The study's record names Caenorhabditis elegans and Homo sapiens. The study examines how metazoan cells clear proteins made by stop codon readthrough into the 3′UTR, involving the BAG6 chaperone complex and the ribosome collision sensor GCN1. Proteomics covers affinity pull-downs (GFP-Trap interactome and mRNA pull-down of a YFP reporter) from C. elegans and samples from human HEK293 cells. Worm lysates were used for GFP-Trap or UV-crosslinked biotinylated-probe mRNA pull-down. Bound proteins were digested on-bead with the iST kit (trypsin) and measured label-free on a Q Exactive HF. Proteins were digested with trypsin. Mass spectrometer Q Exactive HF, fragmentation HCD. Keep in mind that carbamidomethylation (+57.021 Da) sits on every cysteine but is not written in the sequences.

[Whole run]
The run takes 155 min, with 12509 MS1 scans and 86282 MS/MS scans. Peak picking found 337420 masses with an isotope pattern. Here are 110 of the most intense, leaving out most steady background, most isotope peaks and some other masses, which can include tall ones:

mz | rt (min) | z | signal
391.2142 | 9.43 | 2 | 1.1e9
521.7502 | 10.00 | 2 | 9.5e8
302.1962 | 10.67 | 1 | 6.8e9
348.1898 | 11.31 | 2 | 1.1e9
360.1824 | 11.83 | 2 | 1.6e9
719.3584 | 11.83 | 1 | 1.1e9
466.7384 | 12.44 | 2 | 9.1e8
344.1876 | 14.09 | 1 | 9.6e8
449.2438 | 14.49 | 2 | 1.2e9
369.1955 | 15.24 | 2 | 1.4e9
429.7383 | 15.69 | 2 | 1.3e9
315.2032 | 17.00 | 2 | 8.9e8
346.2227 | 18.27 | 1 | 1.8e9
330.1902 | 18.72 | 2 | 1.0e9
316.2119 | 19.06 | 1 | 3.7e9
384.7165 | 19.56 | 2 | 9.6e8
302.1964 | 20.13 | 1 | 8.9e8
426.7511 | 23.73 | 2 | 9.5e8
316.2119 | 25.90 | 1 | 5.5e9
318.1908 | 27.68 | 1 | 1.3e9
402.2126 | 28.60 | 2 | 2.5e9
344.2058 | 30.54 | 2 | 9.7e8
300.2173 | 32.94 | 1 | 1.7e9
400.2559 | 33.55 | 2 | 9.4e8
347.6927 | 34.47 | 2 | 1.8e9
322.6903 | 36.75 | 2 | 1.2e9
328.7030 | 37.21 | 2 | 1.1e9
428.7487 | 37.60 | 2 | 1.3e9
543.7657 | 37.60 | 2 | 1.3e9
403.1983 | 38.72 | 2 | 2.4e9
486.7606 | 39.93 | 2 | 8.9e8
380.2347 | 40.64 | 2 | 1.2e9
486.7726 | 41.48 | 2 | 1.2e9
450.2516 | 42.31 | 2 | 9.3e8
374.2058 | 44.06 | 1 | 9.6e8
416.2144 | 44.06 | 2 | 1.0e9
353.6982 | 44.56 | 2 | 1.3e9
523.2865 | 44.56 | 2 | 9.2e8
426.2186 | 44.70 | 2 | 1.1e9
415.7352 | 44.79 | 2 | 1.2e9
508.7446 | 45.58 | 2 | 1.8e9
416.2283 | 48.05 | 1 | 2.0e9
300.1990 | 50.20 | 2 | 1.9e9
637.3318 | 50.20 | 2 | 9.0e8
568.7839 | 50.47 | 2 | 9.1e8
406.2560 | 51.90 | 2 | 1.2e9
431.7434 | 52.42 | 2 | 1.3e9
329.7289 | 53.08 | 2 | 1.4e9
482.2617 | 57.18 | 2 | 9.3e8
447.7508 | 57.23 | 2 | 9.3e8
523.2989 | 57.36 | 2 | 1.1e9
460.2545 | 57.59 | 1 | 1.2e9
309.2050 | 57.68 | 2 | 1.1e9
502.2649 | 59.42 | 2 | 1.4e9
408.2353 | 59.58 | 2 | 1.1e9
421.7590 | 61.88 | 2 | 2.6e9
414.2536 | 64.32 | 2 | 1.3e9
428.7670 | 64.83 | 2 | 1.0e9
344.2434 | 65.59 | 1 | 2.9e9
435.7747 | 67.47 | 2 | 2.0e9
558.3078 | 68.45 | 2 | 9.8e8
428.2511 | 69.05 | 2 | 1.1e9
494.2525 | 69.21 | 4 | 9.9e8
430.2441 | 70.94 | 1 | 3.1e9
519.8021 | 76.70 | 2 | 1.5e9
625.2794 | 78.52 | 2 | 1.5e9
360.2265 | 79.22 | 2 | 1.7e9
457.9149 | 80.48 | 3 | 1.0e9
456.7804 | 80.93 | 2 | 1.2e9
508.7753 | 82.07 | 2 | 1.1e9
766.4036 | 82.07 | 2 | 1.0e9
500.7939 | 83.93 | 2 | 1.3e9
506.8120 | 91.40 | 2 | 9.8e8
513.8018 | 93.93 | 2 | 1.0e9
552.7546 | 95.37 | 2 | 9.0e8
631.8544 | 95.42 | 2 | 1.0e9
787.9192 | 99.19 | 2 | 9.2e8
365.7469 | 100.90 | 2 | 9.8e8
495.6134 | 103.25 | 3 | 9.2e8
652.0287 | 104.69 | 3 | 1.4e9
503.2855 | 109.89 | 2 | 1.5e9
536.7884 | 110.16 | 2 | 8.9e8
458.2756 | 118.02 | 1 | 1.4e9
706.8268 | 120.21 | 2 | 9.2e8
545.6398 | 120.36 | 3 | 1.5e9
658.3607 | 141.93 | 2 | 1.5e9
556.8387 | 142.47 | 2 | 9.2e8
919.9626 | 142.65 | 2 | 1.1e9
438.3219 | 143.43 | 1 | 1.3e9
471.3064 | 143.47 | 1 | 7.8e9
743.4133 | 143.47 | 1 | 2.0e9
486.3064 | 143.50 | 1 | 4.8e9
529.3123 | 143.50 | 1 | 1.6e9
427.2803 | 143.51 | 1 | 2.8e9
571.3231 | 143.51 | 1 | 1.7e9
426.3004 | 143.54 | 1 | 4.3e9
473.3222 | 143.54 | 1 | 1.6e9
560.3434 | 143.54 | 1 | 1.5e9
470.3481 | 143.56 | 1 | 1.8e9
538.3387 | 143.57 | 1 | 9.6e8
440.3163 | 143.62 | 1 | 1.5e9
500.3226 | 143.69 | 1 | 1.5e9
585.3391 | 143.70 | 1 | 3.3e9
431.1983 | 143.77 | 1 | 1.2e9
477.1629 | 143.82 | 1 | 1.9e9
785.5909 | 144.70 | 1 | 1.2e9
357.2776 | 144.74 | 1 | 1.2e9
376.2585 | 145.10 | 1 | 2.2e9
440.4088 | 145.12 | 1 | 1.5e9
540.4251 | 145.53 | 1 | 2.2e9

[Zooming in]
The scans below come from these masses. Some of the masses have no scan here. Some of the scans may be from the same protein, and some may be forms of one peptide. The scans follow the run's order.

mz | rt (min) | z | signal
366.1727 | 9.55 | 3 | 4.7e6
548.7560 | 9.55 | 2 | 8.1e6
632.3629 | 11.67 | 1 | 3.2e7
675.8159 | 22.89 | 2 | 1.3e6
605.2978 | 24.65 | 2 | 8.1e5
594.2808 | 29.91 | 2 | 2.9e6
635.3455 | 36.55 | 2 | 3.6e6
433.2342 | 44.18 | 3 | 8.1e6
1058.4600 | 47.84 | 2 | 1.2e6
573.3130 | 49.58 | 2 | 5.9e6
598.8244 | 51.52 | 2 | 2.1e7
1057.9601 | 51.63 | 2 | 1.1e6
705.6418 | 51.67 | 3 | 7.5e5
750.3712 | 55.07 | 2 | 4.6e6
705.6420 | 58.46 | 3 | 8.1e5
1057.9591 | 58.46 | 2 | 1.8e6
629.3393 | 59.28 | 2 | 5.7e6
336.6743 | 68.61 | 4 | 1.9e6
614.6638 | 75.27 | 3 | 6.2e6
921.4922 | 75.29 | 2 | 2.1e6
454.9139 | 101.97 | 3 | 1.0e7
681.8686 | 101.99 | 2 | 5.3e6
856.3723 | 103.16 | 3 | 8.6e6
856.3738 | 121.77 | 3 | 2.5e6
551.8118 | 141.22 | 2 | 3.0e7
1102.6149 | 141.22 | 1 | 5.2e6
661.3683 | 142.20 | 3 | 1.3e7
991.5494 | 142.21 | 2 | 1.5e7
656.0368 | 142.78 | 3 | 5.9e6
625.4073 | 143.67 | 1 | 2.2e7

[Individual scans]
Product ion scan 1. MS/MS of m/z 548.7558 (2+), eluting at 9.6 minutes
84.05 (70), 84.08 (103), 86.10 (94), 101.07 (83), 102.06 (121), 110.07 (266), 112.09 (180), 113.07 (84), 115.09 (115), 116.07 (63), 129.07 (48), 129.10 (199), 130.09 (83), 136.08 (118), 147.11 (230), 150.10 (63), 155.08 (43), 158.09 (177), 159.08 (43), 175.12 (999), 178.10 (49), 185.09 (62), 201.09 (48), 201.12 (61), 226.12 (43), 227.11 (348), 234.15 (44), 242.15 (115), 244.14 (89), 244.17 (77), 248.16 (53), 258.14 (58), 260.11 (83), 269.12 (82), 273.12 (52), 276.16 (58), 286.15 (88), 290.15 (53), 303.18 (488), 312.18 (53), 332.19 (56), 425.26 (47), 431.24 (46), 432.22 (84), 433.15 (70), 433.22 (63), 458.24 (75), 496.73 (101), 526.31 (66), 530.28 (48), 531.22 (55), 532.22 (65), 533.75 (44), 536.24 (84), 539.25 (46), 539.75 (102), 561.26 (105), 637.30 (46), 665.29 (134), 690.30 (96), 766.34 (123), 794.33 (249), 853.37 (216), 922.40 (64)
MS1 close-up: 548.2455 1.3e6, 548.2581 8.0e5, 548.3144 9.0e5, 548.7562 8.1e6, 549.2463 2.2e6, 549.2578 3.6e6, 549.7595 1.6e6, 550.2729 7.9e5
ID: SRYEEEQR
Reliability: almost certain
From: Uncharacterized protein C51G7.4 (C51G7.4, Q9N5W1)
Fragment annotation:
84.05  immonium E-H2O
101.07  immonium Q
102.06  immonium E
112.09  immonium R-NH3
136.08  immonium Y
158.09  y1-NH3
175.12  y1
227.11  b2-NH3
244.14  b2
286.15  y2-NH3
303.18  y2
432.22  y3
496.73  y7-NH3^2
536.24  b4
539.75  prec-H2O^2
561.26  y4
637.30  a5
665.29  b5
690.30  y5
766.34  a6
794.33  b6
853.37  y6
922.40  b7

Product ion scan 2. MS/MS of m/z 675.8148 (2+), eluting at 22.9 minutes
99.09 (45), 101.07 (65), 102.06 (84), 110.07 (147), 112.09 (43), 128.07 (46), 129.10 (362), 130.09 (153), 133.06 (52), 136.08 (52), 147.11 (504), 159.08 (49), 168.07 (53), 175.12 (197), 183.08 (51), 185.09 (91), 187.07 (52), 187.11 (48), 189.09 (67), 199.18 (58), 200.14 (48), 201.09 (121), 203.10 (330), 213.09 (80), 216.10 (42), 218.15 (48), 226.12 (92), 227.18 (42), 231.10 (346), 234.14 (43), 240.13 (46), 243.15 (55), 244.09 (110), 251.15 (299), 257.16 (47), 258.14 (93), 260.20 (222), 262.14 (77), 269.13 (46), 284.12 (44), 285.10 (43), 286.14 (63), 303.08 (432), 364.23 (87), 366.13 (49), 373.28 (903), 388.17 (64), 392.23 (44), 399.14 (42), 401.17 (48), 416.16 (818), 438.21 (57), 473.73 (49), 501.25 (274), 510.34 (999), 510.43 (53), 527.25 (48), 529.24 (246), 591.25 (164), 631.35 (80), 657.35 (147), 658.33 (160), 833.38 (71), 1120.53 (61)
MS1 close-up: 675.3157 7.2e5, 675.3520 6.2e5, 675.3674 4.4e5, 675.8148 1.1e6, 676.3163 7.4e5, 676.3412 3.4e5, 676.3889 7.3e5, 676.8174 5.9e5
ID: TETSVNKPQM[+15.9949]EA
Reliability: about even
Could also be: TETSVNKP[+15.9949]QMEA [less likely]
The peaks do not settle the modification site.
From: Uncharacterized protein C51G7.4 (C51G7.4, Q9N5W1), if the peptide is right
Fragment annotation under the best match:
101.07  immonium Q
102.06  immonium E
201.09  y2-H2O
203.10  a2
213.09  b2-H2O
231.10  b2
366.13  y3
401.17  b4-H2O
527.25  y5-CH4SO
591.25  y5
833.38  y7
1120.53  y10

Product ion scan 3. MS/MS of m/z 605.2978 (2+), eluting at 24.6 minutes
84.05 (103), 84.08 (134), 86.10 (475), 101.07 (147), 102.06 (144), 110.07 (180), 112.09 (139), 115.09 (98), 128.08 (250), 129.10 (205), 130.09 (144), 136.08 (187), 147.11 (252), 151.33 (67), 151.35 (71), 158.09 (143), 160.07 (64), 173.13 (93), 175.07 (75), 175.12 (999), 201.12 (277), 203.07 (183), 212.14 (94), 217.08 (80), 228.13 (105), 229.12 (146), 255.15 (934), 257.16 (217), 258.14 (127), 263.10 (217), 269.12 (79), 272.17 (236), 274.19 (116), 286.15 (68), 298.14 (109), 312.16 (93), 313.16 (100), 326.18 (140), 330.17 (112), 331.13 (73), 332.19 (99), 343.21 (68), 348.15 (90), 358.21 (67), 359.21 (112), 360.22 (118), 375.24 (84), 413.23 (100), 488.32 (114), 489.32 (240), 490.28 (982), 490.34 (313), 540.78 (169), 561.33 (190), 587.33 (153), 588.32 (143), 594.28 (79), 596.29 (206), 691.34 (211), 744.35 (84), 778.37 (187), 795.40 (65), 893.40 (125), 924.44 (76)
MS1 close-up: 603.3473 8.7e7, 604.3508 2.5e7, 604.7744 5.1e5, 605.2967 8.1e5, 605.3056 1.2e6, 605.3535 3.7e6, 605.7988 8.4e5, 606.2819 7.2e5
ID: ERESLEYQR
Reliability: almost certain
From: SWI/SNF complex subunit SMARCC2 (swsn-1, H8ESF3)
Fragment annotation:
84.05  immonium E-H2O
86.10  immonium L/I
101.07  immonium Q
102.06  a1
112.09  immonium R-NH3
136.08  immonium Y
158.09  y1-NH3
175.12  y1
269.12  b2-NH3
286.15  b2
298.14  y4^2
540.78  y8^2
596.29  prec-H2O^2
691.34  y5-NH3
744.35  b6
778.37  y6-NH3
795.40  y6
924.44  y7

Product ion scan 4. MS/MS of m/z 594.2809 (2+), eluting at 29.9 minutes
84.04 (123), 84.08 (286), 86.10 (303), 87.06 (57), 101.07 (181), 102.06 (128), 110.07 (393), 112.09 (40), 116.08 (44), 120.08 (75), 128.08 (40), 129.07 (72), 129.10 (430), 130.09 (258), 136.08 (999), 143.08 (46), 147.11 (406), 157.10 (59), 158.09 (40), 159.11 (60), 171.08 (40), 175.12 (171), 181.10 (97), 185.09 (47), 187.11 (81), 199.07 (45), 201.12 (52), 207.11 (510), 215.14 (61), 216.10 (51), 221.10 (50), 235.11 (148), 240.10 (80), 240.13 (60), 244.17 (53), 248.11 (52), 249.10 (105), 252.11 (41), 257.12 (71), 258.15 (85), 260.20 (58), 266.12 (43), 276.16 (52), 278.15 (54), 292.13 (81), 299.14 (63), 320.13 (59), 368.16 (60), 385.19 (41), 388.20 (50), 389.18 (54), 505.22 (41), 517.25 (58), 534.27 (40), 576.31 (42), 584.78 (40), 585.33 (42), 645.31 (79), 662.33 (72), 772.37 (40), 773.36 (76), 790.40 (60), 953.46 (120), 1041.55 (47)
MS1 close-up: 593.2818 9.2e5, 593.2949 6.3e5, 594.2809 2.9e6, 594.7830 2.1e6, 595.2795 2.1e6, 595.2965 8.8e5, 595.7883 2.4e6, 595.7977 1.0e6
ID: AYYQQQQMK
Reliability: almost certain
From: Uncharacterized protein C51G7.4 (C51G7.4, Q9N5W1)
Fragment annotation:
84.04  immonium Q-NH3
84.08  immonium K-NH3
101.07  immonium Q
129.10  y1-H2O
130.09  y1-NH3
136.08  immonium Y
147.11  y1
207.11  a2
235.11  b2
257.12  QQ internal
278.15  y2
292.13  YQ internal
385.19  QQQ internal
388.20  y3-H2O
389.18  y3-NH3
517.25  y4-NH3
534.27  y4
645.31  y5-NH3
662.33  y5
773.36  y6-NH3
790.40  y6
953.46  y7

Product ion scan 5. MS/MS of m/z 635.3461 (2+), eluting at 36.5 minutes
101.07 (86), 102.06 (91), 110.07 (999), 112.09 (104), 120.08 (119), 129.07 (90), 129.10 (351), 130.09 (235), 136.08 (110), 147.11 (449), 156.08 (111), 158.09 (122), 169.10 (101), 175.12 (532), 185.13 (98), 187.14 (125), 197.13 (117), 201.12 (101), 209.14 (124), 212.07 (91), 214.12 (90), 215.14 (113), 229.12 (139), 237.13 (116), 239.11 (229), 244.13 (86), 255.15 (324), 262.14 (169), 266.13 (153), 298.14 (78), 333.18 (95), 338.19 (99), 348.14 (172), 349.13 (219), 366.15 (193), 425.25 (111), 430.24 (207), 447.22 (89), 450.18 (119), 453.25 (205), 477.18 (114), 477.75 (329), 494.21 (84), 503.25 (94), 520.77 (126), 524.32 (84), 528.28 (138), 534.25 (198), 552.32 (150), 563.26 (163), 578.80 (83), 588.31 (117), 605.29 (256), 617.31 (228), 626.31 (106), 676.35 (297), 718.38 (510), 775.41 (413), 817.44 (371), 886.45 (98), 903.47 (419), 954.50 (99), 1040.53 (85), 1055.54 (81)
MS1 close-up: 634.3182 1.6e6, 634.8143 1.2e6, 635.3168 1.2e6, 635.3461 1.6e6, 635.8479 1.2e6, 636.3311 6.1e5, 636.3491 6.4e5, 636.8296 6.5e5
ID: ITTHVLASGGADK
Reliability: almost certain
From: WD_REPEATS_REGION domain-containing protein (pwp-1, Q9NAQ2)
Fragment annotation:
101.07  GA-CO internal
110.07  immonium H
129.07  GA internal
129.10  y1-H2O
130.09  y1-NH3
147.11  y1
185.13  LA internal
187.14  a2
197.13  b2-H2O
209.14  HV-CO internal
215.14  b2
237.13  HV internal
239.11  TH internal
244.13  y2-H2O
262.14  y2
333.18  y3
425.25  a4
447.22  y5
453.25  b4
477.75  y10^2
524.32  a5
528.28  y11^2
534.25  y6
552.32  b5
578.80  y12^2
605.29  y7
718.38  y8
817.44  y9
954.50  y10
1055.54  y11

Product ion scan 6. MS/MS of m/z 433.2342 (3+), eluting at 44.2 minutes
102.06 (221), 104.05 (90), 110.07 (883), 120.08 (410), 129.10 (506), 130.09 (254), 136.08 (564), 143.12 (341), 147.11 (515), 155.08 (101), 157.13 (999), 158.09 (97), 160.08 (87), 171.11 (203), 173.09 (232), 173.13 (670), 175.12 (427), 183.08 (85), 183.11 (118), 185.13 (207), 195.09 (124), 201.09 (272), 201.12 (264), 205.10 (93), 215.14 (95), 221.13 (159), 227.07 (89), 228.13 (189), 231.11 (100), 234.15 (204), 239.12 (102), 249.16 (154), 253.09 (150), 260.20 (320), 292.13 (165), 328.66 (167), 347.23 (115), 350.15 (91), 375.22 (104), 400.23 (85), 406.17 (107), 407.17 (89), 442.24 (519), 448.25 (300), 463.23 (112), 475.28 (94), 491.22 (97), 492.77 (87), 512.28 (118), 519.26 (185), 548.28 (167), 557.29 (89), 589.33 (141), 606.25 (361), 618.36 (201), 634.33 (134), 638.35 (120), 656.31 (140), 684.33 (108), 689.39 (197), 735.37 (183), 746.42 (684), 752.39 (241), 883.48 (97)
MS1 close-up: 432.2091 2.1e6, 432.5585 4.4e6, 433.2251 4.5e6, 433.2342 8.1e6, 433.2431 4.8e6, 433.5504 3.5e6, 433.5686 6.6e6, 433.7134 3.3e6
ID: ALETHGAGLSSVR
Reliability: almost certain
From: Aminotransferase class I/classII large domain-containing protein (CELE_T25B9.1, Q22768)
Fragment annotation:
102.06  immonium E
110.07  immonium H
157.13  a2
158.09  y1-NH3
175.12  y1
185.13  b2
442.24  y9^2
448.25  y4
492.77  y10^2
548.28  y11-H2O^2
557.29  y11^2
618.36  y6
689.39  y7
746.42  y8
883.48  y9

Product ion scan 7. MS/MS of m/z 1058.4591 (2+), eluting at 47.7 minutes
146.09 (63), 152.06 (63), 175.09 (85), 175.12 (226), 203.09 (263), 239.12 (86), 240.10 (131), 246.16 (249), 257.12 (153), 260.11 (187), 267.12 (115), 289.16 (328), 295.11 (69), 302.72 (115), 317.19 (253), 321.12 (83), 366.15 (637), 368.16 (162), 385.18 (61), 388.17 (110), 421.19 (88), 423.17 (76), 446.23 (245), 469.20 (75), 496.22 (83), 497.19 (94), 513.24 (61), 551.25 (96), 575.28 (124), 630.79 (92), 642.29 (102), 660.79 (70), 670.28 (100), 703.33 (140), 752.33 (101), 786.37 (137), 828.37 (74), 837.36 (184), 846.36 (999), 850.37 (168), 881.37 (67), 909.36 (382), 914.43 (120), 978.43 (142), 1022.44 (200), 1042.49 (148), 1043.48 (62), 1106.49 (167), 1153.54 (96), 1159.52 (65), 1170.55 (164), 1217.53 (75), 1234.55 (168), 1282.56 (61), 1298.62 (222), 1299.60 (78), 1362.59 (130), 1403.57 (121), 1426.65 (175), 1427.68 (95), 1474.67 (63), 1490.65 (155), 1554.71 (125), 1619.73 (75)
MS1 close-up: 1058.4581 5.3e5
ID: MAYMQQQQQQM[+15.9949]QEEAAR as its M+1 isotope
Reliability: almost certain
From: Uncharacterized protein C51G7.4 (C51G7.4, Q9N5W1)
Fragment annotation:
175.09  a2
175.12  y1
203.09  b2
246.16  y2
317.19  y3
366.15  b3
385.18  QQQ internal
388.17  MQQ internal
423.17  YMQ internal
446.23  y4
469.20  a4
497.19  b4
575.28  y5
703.33  y6
786.37  y7-CH4SO
850.37  y7
881.37  b7
978.43  y8
1042.49  y9-CH4SO
1106.49  y9
1170.55  y10-CH4SO
1217.53  y10-NH3
1234.55  y10
1298.62  y11-CH4SO
1362.59  y11
1490.65  y12

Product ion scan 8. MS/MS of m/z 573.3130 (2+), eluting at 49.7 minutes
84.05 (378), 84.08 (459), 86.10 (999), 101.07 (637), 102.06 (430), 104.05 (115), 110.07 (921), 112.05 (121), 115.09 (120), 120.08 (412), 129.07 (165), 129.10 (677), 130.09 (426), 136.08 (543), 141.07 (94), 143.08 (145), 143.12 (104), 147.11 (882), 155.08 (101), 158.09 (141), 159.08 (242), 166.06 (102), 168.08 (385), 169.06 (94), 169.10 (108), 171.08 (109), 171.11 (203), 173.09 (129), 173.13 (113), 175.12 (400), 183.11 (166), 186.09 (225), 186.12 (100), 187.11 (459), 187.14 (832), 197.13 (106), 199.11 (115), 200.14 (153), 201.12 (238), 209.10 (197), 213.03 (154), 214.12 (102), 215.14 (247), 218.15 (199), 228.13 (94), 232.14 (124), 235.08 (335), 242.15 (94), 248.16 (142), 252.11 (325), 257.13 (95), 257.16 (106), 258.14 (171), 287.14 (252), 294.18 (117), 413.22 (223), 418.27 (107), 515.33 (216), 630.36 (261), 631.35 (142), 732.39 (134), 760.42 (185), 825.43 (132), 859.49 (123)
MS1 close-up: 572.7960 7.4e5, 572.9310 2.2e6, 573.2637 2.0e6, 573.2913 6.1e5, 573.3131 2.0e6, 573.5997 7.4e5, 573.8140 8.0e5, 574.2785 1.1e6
ID: TGQVDGAVGLTK
Reliability: almost certain
From: SWI/SNF complex subunit SMARCC2 (swsn-1, H8ESF3)
Fragment annotation:
84.05  immonium Q-NH3
84.08  immonium K-NH3
86.10  immonium L/I
101.07  immonium Q
129.10  y1-H2O
130.09  y1-NH3
141.07  b2-H2O
147.11  y1
159.08  b2
228.13  GAV internal
248.16  y2
287.14  b3
418.27  y4
760.42  y8
859.49  y9

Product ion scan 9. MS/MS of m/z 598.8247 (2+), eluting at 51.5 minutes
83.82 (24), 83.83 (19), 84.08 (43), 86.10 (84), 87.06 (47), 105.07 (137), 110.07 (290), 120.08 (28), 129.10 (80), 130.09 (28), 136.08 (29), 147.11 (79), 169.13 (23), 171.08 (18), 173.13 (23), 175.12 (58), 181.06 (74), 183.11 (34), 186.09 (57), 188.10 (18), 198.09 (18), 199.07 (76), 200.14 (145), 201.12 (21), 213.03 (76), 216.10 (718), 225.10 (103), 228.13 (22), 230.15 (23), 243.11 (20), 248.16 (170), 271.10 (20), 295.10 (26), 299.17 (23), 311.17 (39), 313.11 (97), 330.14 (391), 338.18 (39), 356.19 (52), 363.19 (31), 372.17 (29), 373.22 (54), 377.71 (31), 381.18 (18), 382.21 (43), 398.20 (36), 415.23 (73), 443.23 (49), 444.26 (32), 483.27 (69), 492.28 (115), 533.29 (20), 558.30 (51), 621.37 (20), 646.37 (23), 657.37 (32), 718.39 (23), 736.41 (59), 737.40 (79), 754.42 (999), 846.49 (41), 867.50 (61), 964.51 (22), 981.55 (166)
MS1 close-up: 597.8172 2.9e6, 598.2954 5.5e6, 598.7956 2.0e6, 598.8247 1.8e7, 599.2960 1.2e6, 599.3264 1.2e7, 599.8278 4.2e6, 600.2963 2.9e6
ID: SQNIPVNAPTR
Reliability: almost certain
From: Uncharacterized protein C51G7.4 (C51G7.4, Q9N5W1)
Fragment annotation:
86.10  immonium L/I
87.06  immonium N
175.12  y1
186.09  NA internal
188.10  a2
198.09  b2-H2O
199.07  b2-NH3
200.14  NI-CO internal
216.10  b2
228.13  NI internal
243.11  QN internal
311.17  PVN internal
313.11  b3-NH3
330.14  b3
356.19  y3-NH3
373.22  y3
377.71  y7^2
382.21  PVNA internal
415.23  a4
443.23  b4
444.26  y4
558.30  y5
657.37  y6
736.41  y7-H2O
737.40  y7-NH3
754.42  y7
867.50  y8
964.51  y9-NH3
981.55  y9

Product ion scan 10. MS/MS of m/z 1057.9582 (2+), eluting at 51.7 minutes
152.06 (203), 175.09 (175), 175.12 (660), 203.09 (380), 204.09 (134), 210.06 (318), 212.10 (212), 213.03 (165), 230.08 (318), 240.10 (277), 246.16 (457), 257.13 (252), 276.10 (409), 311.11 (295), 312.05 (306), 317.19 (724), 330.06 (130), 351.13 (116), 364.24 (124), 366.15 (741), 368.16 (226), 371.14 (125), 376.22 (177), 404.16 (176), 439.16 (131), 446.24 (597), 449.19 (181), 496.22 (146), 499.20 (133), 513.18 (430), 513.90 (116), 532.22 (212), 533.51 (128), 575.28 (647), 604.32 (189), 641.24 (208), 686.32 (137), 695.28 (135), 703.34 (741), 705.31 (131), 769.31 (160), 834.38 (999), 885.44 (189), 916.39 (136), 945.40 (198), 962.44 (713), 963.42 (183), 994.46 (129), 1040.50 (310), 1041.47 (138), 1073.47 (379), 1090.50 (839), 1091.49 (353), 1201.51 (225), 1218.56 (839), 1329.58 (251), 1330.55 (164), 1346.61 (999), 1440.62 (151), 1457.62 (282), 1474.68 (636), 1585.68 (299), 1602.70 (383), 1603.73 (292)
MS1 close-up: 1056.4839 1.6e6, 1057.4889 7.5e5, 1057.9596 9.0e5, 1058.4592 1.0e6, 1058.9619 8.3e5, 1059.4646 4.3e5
ID: MAYM[+15.9949]QQQQQQMQEEAAR
Reliability: almost certain
From: Uncharacterized protein C51G7.4 (C51G7.4, Q9N5W1)
Fragment annotation:
175.09  a2
175.12  y1
203.09  b2
246.16  y2
257.13  QQ internal
276.10  M[+15.9949]Q internal
311.11  YM[+15.9949] internal
317.19  y3
366.15  b3
404.16  M[+15.9949]QQ internal
439.16  YM[+15.9949]Q internal
446.24  y4
449.19  b4-CH4SO
513.18  b4
532.22  M[+15.9949]QQQ internal
575.28  y5
641.24  b5
686.32  y6-NH3
703.34  y6
705.31  b6-CH4SO
769.31  b6
834.38  y7
945.40  y8-NH3
962.44  y8
1073.47  y9-NH3
1090.50  y9
1201.51  y10-NH3
1218.56  y10
1329.58  y11-NH3
1346.61  y11
1474.68  y12
1585.68  y13-NH3

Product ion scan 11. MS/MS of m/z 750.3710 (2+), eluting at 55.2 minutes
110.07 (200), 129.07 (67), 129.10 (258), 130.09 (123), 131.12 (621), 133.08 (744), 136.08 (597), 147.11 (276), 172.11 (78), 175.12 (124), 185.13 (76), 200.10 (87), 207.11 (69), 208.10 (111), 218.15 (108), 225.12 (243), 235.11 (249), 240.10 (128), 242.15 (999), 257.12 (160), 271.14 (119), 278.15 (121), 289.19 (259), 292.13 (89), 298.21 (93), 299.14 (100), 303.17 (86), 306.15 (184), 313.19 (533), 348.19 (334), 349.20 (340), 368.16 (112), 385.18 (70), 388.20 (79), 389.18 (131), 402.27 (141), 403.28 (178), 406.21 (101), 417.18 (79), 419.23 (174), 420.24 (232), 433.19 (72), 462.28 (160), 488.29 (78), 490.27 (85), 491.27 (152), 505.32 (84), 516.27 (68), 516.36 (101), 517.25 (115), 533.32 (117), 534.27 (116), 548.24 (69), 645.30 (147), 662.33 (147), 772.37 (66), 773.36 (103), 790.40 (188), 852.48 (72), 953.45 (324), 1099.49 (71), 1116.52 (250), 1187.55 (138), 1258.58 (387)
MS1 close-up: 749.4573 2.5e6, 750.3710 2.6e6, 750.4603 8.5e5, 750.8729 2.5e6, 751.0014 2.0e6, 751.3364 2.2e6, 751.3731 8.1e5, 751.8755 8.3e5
Compared with scan 4, this peptide measures about 312.18 Da heavier. Recurring here: scan 4's y1, y2, y4, y5, y6 and y7.
ID: LQAAYYQQQQMK
Reliability: almost certain
From: Uncharacterized protein C51G7.4 (C51G7.4, Q9N5W1)
Fragment annotation:
129.10  y1-H2O
130.09  y1-NH3
136.08  immonium Y
147.11  y1
172.11  QA-CO internal
200.10  QA internal
207.11  AY-CO internal
225.12  b2-NH3
235.11  AY internal
242.15  b2
257.12  QQ internal
271.14  QAA internal
278.15  y2
292.13  YQ internal
306.15  AAY internal
313.19  b3
385.18  QQQ internal
388.20  y3-H2O
389.18  y3-NH3
406.21  y3
517.25  y4-NH3
534.27  y4
548.24  YQQQ internal
645.30  y5-NH3
662.33  y5
773.36  y6-NH3
790.40  y6
953.45  y7
1099.49  y8-NH3
1116.52  y8
1187.55  y9
1258.58  y10

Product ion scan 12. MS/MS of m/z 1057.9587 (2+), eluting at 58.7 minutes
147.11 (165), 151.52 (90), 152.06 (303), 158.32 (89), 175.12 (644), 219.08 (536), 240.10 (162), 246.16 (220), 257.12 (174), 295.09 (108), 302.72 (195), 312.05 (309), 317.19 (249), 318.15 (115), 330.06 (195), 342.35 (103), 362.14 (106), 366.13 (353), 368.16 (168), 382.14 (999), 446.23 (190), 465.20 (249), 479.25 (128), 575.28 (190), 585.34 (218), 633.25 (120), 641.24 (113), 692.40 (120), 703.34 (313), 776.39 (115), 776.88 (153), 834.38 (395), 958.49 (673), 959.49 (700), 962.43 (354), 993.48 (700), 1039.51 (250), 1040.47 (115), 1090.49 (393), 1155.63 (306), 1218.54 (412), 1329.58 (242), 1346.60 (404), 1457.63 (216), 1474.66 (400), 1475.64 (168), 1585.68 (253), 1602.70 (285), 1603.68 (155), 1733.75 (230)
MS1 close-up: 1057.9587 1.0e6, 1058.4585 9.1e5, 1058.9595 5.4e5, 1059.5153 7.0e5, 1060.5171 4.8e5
Same precursor as scan 10, but 7 min later. A modification may sit on another residue here, which would move the fragments between the two sites. The peaks in common include scan 10's y5, y6, y7, y8, y9, y10, y11 and y12.
ID: M[+15.9949]AYMQQQQQQMQEEAAR
Reliability: almost certain
From: Uncharacterized protein C51G7.4 (C51G7.4, Q9N5W1)
Fragment annotation:
175.12  y1
219.08  b2
246.16  y2
257.12  QQ internal
317.19  y3
318.15  b3-CH4SO
382.14  b3
446.23  y4
575.28  y5
641.24  b5
703.34  y6
834.38  y7
962.43  y8
1090.49  y9
1218.54  y10
1329.58  y11-NH3
1346.60  y11
1457.63  y12-NH3
1474.66  y12
1585.68  y13-NH3
1602.70  y13
1733.75  y14

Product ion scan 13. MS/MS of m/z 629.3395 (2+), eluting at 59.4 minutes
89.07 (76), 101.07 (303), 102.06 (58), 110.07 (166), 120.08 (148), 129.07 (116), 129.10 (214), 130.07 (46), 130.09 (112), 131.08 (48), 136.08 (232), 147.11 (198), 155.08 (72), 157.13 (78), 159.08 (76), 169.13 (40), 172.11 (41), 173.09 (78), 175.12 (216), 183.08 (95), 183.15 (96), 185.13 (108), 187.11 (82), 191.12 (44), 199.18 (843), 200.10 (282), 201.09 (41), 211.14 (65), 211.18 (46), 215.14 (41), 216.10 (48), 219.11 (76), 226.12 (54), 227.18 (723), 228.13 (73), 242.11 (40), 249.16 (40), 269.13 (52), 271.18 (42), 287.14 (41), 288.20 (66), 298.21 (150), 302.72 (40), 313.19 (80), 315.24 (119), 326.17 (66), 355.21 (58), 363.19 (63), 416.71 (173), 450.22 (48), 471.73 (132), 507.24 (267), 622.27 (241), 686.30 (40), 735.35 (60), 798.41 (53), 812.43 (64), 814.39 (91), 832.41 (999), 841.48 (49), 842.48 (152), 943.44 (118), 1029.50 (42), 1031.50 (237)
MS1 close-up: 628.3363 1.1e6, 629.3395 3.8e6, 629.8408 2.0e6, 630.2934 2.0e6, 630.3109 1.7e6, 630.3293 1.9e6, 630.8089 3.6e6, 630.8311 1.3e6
ID: LLAQPIDGSSEK
Reliability: almost certain
From: Uncharacterized protein C51G7.4 (C51G7.4, Q9N5W1)
Fragment annotation:
101.07  immonium Q
102.06  immonium E
129.10  y1-H2O
130.09  y1-NH3
147.11  y1
157.13  LA-CO internal
172.11  AQ-CO internal
183.15  PI-CO internal
185.13  LA internal
199.18  a2
200.10  AQ internal
211.14  PI internal
226.12  QP internal
227.18  b2
298.21  b3
313.19  LAQ internal
326.17  PID internal
363.19  y3
416.71  y8^2
450.22  y4
471.73  y9-H2O^2
507.24  y5
622.27  y6
735.35  y7
814.39  y8-H2O
832.41  y8
943.44  y9-NH3
1031.50  y10

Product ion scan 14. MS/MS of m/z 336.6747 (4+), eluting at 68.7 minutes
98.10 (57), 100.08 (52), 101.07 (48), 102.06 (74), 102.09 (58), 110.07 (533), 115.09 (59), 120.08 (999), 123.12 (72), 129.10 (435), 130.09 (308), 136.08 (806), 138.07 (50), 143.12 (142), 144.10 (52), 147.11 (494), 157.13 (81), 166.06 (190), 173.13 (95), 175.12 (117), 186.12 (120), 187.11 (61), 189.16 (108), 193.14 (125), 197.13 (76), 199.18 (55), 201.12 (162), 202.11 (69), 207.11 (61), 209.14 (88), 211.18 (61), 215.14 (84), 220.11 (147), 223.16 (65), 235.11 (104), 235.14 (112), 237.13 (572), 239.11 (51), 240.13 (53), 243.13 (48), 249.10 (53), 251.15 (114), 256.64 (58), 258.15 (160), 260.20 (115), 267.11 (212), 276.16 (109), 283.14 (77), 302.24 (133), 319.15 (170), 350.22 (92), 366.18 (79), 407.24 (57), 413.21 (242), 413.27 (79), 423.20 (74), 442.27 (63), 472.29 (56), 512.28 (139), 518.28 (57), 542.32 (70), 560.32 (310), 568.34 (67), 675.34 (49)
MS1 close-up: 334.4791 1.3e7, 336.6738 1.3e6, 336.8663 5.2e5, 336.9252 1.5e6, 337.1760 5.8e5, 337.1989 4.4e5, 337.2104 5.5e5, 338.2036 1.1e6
ID: VHLGDFYVHEK
Reliability: almost certain
From: Protein MAK10 homolog (natc-1, O17003)
Fragment annotation:
102.06  immonium E
110.07  immonium H
120.08  immonium F
129.10  y1-H2O
130.09  y1-NH3
136.08  immonium Y
147.11  y1
207.11  y3^2
209.14  a2
223.16  HL-CO internal
237.13  b2
239.11  HE-CO internal
249.10  HE-H2O internal
251.15  HL internal
256.64  y4^2
258.15  y2-H2O
267.11  HE internal
276.16  y2
350.22  b3
366.18  VHE internal
407.24  b4
413.21  y3
423.20  HLGD internal
512.28  y4
675.34  y5

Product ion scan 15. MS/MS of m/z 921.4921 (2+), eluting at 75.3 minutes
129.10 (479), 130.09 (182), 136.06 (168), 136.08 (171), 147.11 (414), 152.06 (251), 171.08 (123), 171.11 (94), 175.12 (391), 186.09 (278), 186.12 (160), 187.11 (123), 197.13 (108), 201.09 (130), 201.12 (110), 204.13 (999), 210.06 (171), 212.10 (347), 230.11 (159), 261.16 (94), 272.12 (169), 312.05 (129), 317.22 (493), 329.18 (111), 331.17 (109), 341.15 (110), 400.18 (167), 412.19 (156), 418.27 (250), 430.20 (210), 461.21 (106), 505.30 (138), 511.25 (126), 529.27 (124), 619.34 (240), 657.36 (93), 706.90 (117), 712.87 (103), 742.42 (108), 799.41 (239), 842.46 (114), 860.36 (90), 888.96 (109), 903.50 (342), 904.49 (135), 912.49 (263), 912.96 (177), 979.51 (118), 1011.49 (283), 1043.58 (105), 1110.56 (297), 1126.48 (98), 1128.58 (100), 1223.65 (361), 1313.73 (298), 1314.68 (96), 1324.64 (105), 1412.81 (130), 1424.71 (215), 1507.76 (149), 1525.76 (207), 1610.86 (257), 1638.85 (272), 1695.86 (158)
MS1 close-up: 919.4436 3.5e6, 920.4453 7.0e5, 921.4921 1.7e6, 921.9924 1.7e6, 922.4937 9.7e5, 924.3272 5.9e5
ID: GTAEAVGGRPDVINSTLGK
Reliability: almost certain
From: Aminotransferase class I/classII large domain-containing protein (CELE_T25B9.1, Q22768)
Fragment annotation:
129.10  y1-H2O
130.09  y1-NH3
147.11  y1
171.11  AV internal
186.12  y2-H2O
187.11  y2-NH3
201.09  AE internal
204.13  y2
212.10  b3-H2O
230.11  b3
272.12  AEA internal
317.22  y3
341.15  b4-H2O
412.19  b5-H2O
418.27  y4
430.20  b5
505.30  y5
511.25  b6-H2O
529.27  b6
619.34  y6
657.36  y13^2
706.90  y14^2
712.87  b15^2
742.42  y15^2
799.41  b9
842.46  y17^2
912.49  prec-H2O^2
1011.49  b11
1043.58  y10
1110.56  b12
1223.65  b13
1313.73  y13
1424.71  b15
1507.76  b16-H2O
1525.76  b16
1610.86  a17
1638.85  b17
1695.86  b18

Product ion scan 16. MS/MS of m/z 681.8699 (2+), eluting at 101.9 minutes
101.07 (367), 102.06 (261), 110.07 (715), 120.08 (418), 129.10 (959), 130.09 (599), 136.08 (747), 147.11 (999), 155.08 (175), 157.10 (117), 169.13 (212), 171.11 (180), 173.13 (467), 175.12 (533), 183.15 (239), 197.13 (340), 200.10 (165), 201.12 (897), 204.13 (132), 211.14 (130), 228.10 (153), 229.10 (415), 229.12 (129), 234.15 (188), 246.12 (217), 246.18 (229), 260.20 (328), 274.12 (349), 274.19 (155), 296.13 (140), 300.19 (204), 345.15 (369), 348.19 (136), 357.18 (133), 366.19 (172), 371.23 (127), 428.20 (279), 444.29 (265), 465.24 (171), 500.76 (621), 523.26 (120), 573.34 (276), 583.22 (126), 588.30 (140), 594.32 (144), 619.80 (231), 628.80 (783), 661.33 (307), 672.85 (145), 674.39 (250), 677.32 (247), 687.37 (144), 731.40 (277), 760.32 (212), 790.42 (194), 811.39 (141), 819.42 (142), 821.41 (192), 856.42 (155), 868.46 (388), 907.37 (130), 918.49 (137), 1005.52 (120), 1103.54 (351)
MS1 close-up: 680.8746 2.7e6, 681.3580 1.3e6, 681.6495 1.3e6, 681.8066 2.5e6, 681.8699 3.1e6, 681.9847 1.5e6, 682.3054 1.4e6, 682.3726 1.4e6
ID: SLVAQLVETQM[+15.9949]K
Reliability: highly likely
From: SWI/SNF complex subunit SMARCC2 (swsn-1, H8ESF3)
Fragment annotation:
101.07  immonium Q
102.06  immonium E
129.10  y1-H2O
130.09  y1-NH3
147.11  y1
173.13  a2
201.12  b2
300.19  b3
371.23  b4
523.26  y4
588.30  y5-CH4SO
687.37  y6-CH4SO

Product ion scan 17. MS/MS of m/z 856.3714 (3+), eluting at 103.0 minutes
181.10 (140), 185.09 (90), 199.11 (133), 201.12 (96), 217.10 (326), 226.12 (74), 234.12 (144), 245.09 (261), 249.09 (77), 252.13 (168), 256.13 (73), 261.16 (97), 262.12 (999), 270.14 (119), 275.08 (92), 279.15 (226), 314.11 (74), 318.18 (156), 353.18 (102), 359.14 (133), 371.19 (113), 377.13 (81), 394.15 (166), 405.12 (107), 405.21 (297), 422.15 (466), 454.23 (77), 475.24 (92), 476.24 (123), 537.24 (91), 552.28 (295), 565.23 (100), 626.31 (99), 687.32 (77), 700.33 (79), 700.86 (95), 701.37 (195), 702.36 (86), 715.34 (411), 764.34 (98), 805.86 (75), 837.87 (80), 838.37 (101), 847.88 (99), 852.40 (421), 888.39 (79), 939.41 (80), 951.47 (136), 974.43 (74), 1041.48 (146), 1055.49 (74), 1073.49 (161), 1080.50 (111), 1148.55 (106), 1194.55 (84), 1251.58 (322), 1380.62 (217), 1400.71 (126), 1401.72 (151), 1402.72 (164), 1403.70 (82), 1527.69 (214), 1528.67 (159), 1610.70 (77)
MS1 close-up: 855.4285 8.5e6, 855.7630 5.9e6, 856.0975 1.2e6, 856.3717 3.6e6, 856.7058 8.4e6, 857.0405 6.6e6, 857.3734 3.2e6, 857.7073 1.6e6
ID: FNCPTATTM[+15.9949]FEGNEVHYFSGNK
Reliability: almost certain
From: Translocation protein SEC62 (sec-62, Q18093)
Fragment annotation:
181.10  PT-H2O internal
199.11  PT internal
234.12  a2
245.09  b2-NH3
249.09  TM[+15.9949] internal
252.13  PTA-H2O internal
261.16  y2
262.12  b2
270.14  PTA internal
275.08  NC internal
318.18  y3
359.14  CPT internal
371.19  PTAT internal
394.15  a3
405.12  b3-NH3
405.21  y4
422.15  b3
476.24  y8^2
552.28  y5
715.34  y6
764.34  y13^2
805.86  y14-CH4SO^2
837.87  y14^2
838.37  y14^2+i
852.40  y7
888.39  y15^2
951.47  y8
974.43  y17^2
1041.48  y19-CH4SO^2
1073.49  y19^2
1194.55  y10
1251.58  y11
1380.62  y12
1527.69  y13

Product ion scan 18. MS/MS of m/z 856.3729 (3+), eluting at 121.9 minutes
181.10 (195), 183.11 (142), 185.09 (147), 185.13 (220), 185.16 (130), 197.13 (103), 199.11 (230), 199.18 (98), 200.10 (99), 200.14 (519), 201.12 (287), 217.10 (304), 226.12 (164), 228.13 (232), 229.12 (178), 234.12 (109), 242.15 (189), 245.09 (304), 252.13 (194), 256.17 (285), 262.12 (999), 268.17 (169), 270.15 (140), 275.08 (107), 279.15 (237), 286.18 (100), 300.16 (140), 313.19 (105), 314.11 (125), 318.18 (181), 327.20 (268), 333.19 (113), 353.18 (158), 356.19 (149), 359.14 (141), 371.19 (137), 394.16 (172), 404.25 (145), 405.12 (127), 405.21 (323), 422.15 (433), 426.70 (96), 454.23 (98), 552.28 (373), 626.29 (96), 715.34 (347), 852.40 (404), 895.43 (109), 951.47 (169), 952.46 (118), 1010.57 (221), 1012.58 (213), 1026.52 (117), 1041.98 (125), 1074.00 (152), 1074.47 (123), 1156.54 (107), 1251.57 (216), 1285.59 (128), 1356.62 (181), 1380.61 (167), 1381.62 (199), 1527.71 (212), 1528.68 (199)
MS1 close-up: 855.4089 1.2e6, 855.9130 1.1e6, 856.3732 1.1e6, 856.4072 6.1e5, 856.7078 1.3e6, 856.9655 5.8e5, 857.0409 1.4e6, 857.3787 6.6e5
Same precursor as scan 17, but 19 min later. The peaks in common include that scan's y4, y5, y6, y7, y8, y11, y12 and y13.
ID: FNCPTATTM[+15.9949]FEGNEVHYFSGNK
Reliability: almost certain
From: Translocation protein SEC62 (sec-62, Q18093)
Fragment annotation:
234.12  a2
245.09  b2-NH3
252.13  PTA-H2O internal
262.12  b2
270.15  PTA internal
318.18  y3
359.14  CPT internal
371.19  PTAT internal
394.16  a3
405.12  b3-NH3
405.21  y4
422.15  b3
426.70  y7^2
552.28  y5
626.29  y11^2
715.34  y6
852.40  y7
951.47  y8
1251.57  y11
1380.61  y12
1381.62  y12+i
1527.71  y13

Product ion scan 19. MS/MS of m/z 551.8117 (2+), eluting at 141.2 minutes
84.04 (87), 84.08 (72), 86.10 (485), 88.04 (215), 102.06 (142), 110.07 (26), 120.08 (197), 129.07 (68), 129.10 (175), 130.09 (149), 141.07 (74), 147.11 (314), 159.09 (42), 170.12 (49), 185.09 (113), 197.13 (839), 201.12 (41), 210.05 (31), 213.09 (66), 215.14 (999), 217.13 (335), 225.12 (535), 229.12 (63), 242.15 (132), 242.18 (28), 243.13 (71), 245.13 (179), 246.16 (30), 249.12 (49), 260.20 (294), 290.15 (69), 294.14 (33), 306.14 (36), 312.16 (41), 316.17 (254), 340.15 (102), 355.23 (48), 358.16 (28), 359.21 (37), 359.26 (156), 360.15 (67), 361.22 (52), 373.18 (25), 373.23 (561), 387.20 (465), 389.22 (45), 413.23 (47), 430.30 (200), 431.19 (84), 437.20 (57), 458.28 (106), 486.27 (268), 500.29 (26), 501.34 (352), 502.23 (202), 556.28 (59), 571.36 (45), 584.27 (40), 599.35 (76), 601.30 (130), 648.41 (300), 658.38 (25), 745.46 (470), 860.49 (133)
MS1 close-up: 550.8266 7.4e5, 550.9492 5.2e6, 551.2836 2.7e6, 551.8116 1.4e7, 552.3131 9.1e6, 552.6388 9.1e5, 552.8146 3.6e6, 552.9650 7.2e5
ID: ELDPFAAVLK
Reliability: almost certain
From: Uncharacterized protein C51G7.4 (C51G7.4, Q9N5W1)
Fragment annotation:
84.04  immonium E-H2O
84.08  immonium K-NH3
86.10  immonium L/I
88.04  immonium D
102.06  a1
120.08  immonium F
129.10  y1-H2O
130.09  y1-NH3
147.11  y1
185.09  DP-CO internal
201.12  LD-CO internal
213.09  DP internal
215.14  a2
217.13  PF-CO internal
225.12  b2-H2O
229.12  LD internal
242.15  AAV internal
242.18  y2-H2O
243.13  b2
245.13  PF internal
260.20  y2
290.15  FAA internal
316.17  PFA internal
340.15  b3-H2O
355.23  AAVL internal
358.16  b3
359.26  y3
360.15  DPF internal
373.23  y7^2
387.20  PFAA internal
389.22  FAAV internal
430.30  y4
431.19  DPFA internal
437.20  b4-H2O
486.27  PFAAV internal
501.34  y5
584.27  b5-H2O
599.35  PFAAVL internal
648.41  y6
745.46  y7
860.49  y8

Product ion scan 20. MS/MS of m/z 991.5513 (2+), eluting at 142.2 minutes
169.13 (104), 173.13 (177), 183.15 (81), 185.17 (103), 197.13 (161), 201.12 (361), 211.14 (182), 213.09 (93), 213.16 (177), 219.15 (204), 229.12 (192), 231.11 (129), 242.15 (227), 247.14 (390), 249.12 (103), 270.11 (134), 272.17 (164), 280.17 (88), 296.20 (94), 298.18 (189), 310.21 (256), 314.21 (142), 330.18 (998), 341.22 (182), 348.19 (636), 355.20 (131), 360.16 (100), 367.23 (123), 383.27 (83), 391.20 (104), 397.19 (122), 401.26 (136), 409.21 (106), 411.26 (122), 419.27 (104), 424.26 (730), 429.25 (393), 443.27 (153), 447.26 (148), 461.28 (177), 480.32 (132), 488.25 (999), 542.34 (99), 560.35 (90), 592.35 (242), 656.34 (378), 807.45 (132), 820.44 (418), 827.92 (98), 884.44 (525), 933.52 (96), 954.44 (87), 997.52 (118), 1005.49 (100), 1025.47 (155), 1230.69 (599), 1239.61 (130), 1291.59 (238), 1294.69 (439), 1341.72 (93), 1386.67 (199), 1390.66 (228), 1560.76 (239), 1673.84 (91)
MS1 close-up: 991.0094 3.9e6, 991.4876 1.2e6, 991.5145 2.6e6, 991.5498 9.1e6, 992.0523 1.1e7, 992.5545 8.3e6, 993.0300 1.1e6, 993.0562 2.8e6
ID: VFTVLQPTVIPMPAPPM[+15.9949]K
Reliability: highly likely
Could also be: VFTVLQPTVIPMPAPP[+15.9949]MK [less likely]
The peaks do not settle the modification site.
From: Uncharacterized protein C51G7.4 (C51G7.4, Q9N5W1)
Fragment annotation under the best match:
219.15  a2
247.14  b2
280.17  PTV-H2O internal
296.20  TVL-H2O internal
298.18  PTV internal
310.21  VIP internal
314.21  TVL internal
330.18  b3-H2O
341.22  VLQ internal
348.19  b3
391.20  y3
397.19  PMPA internal
411.26  PTVI internal
419.27  a4
424.26  y4-CH4SO
429.25  b4-H2O
447.26  b4
461.28  FTVL internal
488.25  y4
542.34  b5-H2O
560.35  b5
592.35  y6-CH4SO
656.34  y6
820.44  y8-CH4SO
884.44  y8
933.52  y9-CH4SO
997.52  y9
1230.69  y12-CH4SO
1294.69  y12

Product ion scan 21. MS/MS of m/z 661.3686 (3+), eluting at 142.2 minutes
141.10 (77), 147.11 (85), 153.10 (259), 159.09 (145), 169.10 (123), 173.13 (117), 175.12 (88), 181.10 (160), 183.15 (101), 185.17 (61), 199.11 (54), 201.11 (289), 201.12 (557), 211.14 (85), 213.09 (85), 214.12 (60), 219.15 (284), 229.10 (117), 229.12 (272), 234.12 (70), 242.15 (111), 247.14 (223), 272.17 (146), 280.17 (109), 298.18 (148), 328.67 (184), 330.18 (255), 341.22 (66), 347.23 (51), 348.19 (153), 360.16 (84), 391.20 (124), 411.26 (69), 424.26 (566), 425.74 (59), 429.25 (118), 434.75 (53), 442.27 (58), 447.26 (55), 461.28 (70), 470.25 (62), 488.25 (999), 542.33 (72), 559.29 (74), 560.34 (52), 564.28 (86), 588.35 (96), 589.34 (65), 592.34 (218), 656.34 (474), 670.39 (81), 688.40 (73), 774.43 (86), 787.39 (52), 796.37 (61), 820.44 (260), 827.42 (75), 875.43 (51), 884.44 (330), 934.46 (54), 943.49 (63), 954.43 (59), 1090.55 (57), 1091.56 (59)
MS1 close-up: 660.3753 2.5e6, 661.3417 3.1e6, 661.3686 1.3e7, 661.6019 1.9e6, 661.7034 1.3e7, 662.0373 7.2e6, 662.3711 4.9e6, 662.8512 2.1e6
The same neutral mass as scan 20, in a different charge state and at about the same time. The peaks in common include that scan's b2, b3, b4, b5, y3, y4, y6 and y8.
ID: VFTVLQPTVIPMPAPPM[+15.9949]K
Reliability: highly likely
Could also be: VFTVLQPTVIPMPAPP[+15.9949]MK [less likely]
The peaks do not settle the modification site.
From: Uncharacterized protein C51G7.4 (C51G7.4, Q9N5W1)
Fragment annotation under the best match:
147.11  y1
219.15  a2
247.14  b2
280.17  PTV-H2O internal
298.18  PTV internal
328.67  y6^2
330.18  b3-H2O
341.22  VLQ internal
348.19  b3
391.20  y3
411.26  PTVI internal
424.26  y4-CH4SO
429.25  b4-H2O
442.27  TVLQ internal
447.26  b4
461.28  FTVL internal
470.25  y4-H2O
488.25  y4
542.33  b5-H2O
559.29  y5
560.34  b5
592.34  y6-CH4SO
656.34  y6
670.39  b6-H2O
688.40  b6
787.39  y7
820.44  y8-CH4SO
884.44  y8

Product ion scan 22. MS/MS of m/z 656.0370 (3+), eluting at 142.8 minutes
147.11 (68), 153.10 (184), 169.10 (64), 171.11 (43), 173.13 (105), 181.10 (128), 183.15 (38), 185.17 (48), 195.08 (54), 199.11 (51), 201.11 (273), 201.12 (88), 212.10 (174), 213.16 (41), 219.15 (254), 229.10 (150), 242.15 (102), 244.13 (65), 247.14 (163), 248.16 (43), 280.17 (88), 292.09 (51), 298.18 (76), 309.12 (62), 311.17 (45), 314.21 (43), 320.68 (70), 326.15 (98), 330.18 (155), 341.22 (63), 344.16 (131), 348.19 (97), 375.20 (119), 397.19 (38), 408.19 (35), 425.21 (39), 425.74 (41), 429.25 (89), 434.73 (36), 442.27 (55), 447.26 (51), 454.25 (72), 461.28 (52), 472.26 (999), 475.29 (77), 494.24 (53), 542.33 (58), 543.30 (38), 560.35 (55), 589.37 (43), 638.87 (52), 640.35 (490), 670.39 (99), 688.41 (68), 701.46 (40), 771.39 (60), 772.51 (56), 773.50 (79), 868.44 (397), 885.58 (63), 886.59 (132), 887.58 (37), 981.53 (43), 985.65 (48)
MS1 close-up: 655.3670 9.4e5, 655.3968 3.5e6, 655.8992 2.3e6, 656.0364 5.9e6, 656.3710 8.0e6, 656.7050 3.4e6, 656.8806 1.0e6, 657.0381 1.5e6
Relative to scan 21, the neutral mass is about 15.99 Da lighter. The peaks in common include that scan's b2, b3, b4, b5, b6 and y1. Shifted by that mass, divided by the ion's charge: scan 21's y3 to 375.20, y4 to 472.26, y5 to 543.30, y6 to 640.35, y6^2 to 320.68.
ID: VFTVLQPTVIPMPAPPMK
Reliability: almost certain
From: Uncharacterized protein C51G7.4 (C51G7.4, Q9N5W1)
Fragment annotation:
147.11  y1
169.10  PA internal
171.11  PT-CO internal
173.13  TV-CO internal
181.10  PT-H2O internal
185.17  VL-CO internal
199.11  PT internal
201.11  PM-CO internal
201.12  TV internal
213.16  VL internal
219.15  a2
229.10  PM internal
242.15  LQ internal
247.14  b2
280.17  PTV-H2O internal
298.18  PTV internal
314.21  TVL internal
320.68  y6^2
330.18  b3-H2O
341.22  VLQ internal
348.19  b3
375.20  y3
397.19  PMPA internal
429.25  b4-H2O
434.73  y8^2
442.27  TVLQ internal
447.26  b4
454.25  y4-H2O
461.28  FTVL internal
472.26  y4
542.33  b5-H2O
543.30  y5
560.35  b5
640.35  y6
670.39  b6-H2O
688.41  b6
771.39  y7
868.44  y8
981.53  y9

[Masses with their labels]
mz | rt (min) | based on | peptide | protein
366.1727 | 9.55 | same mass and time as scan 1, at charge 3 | SRYEEEQR | C51G7.4
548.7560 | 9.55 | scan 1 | SRYEEEQR | C51G7.4
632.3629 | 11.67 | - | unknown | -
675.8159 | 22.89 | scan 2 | TETSVNKPQM[+15.9949]EA (only a guess) | C51G7.4, if the peptide is right
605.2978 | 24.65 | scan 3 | ERESLEYQR | swsn-1
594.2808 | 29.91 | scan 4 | AYYQQQQMK | C51G7.4
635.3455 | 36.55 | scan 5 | ITTHVLASGGADK | pwp-1
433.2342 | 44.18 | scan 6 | ALETHGAGLSSVR | Aminotransferase class I/classII large domain-containing protein (Q22768)
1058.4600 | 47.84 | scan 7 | MAYMQQQQQQM[+15.9949]QEEAAR as its M+1 isotope | C51G7.4
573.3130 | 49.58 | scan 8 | TGQVDGAVGLTK | swsn-1
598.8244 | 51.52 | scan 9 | SQNIPVNAPTR | C51G7.4
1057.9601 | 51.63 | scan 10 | MAYM[+15.9949]QQQQQQMQEEAAR | C51G7.4
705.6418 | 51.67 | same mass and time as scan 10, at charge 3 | MAYM[+15.9949]QQQQQQMQEEAAR | C51G7.4
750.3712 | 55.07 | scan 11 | LQAAYYQQQQMK | C51G7.4
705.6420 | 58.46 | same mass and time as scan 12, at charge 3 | M[+15.9949]AYMQQQQQQMQEEAAR | C51G7.4
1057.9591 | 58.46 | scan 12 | M[+15.9949]AYMQQQQQQMQEEAAR | C51G7.4
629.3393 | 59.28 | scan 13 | LLAQPIDGSSEK | C51G7.4
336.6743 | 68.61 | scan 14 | VHLGDFYVHEK | natc-1
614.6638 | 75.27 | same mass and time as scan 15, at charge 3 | GTAEAVGGRPDVINSTLGK | Aminotransferase class I/classII large domain-containing protein (Q22768)
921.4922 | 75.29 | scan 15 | GTAEAVGGRPDVINSTLGK | Aminotransferase class I/classII large domain-containing protein (Q22768)
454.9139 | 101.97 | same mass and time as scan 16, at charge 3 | SLVAQLVETQM[+15.9949]K | swsn-1
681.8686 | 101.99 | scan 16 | SLVAQLVETQM[+15.9949]K | swsn-1
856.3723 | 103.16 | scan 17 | FNCPTATTM[+15.9949]FEGNEVHYFSGNK | sec-62
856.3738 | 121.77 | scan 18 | FNCPTATTM[+15.9949]FEGNEVHYFSGNK | sec-62
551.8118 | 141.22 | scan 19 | ELDPFAAVLK | C51G7.4
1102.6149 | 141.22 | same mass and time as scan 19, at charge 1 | ELDPFAAVLK | C51G7.4
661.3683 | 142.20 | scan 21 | VFTVLQPTVIPMPAPPM[+15.9949]K (site uncertain) | C51G7.4
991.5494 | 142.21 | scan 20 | VFTVLQPTVIPMPAPPM[+15.9949]K (site uncertain) | C51G7.4
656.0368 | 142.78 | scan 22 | VFTVLQPTVIPMPAPPMK | C51G7.4
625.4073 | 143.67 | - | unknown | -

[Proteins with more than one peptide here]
- Scans 1, 4, 7, 9, 10, 11, 12, 13, 19, 20, 21 and 22: 8 peptides of Uncharacterized protein C51G7.4 (C51G7.4, Q9N5W1). These scans cover residues 54-71, 127-138, 230-258, 265-272, 401-411 and 539-548 of its 579 residues. Scan 2 may belong here too.
- Scans 3, 8 and 16: 3 peptides of SWI/SNF complex subunit SMARCC2 (swsn-1, H8ESF3). These scans cover residues 396-407, 474-485 and 504-512 of its 792 residues.
- Scans 6 and 15: 2 peptides of Aminotransferase class I/classII large domain-containing protein (CELE_T25B9.1, Q22768). These scans cover residues 76-88 and 230-248 of its 403 residues.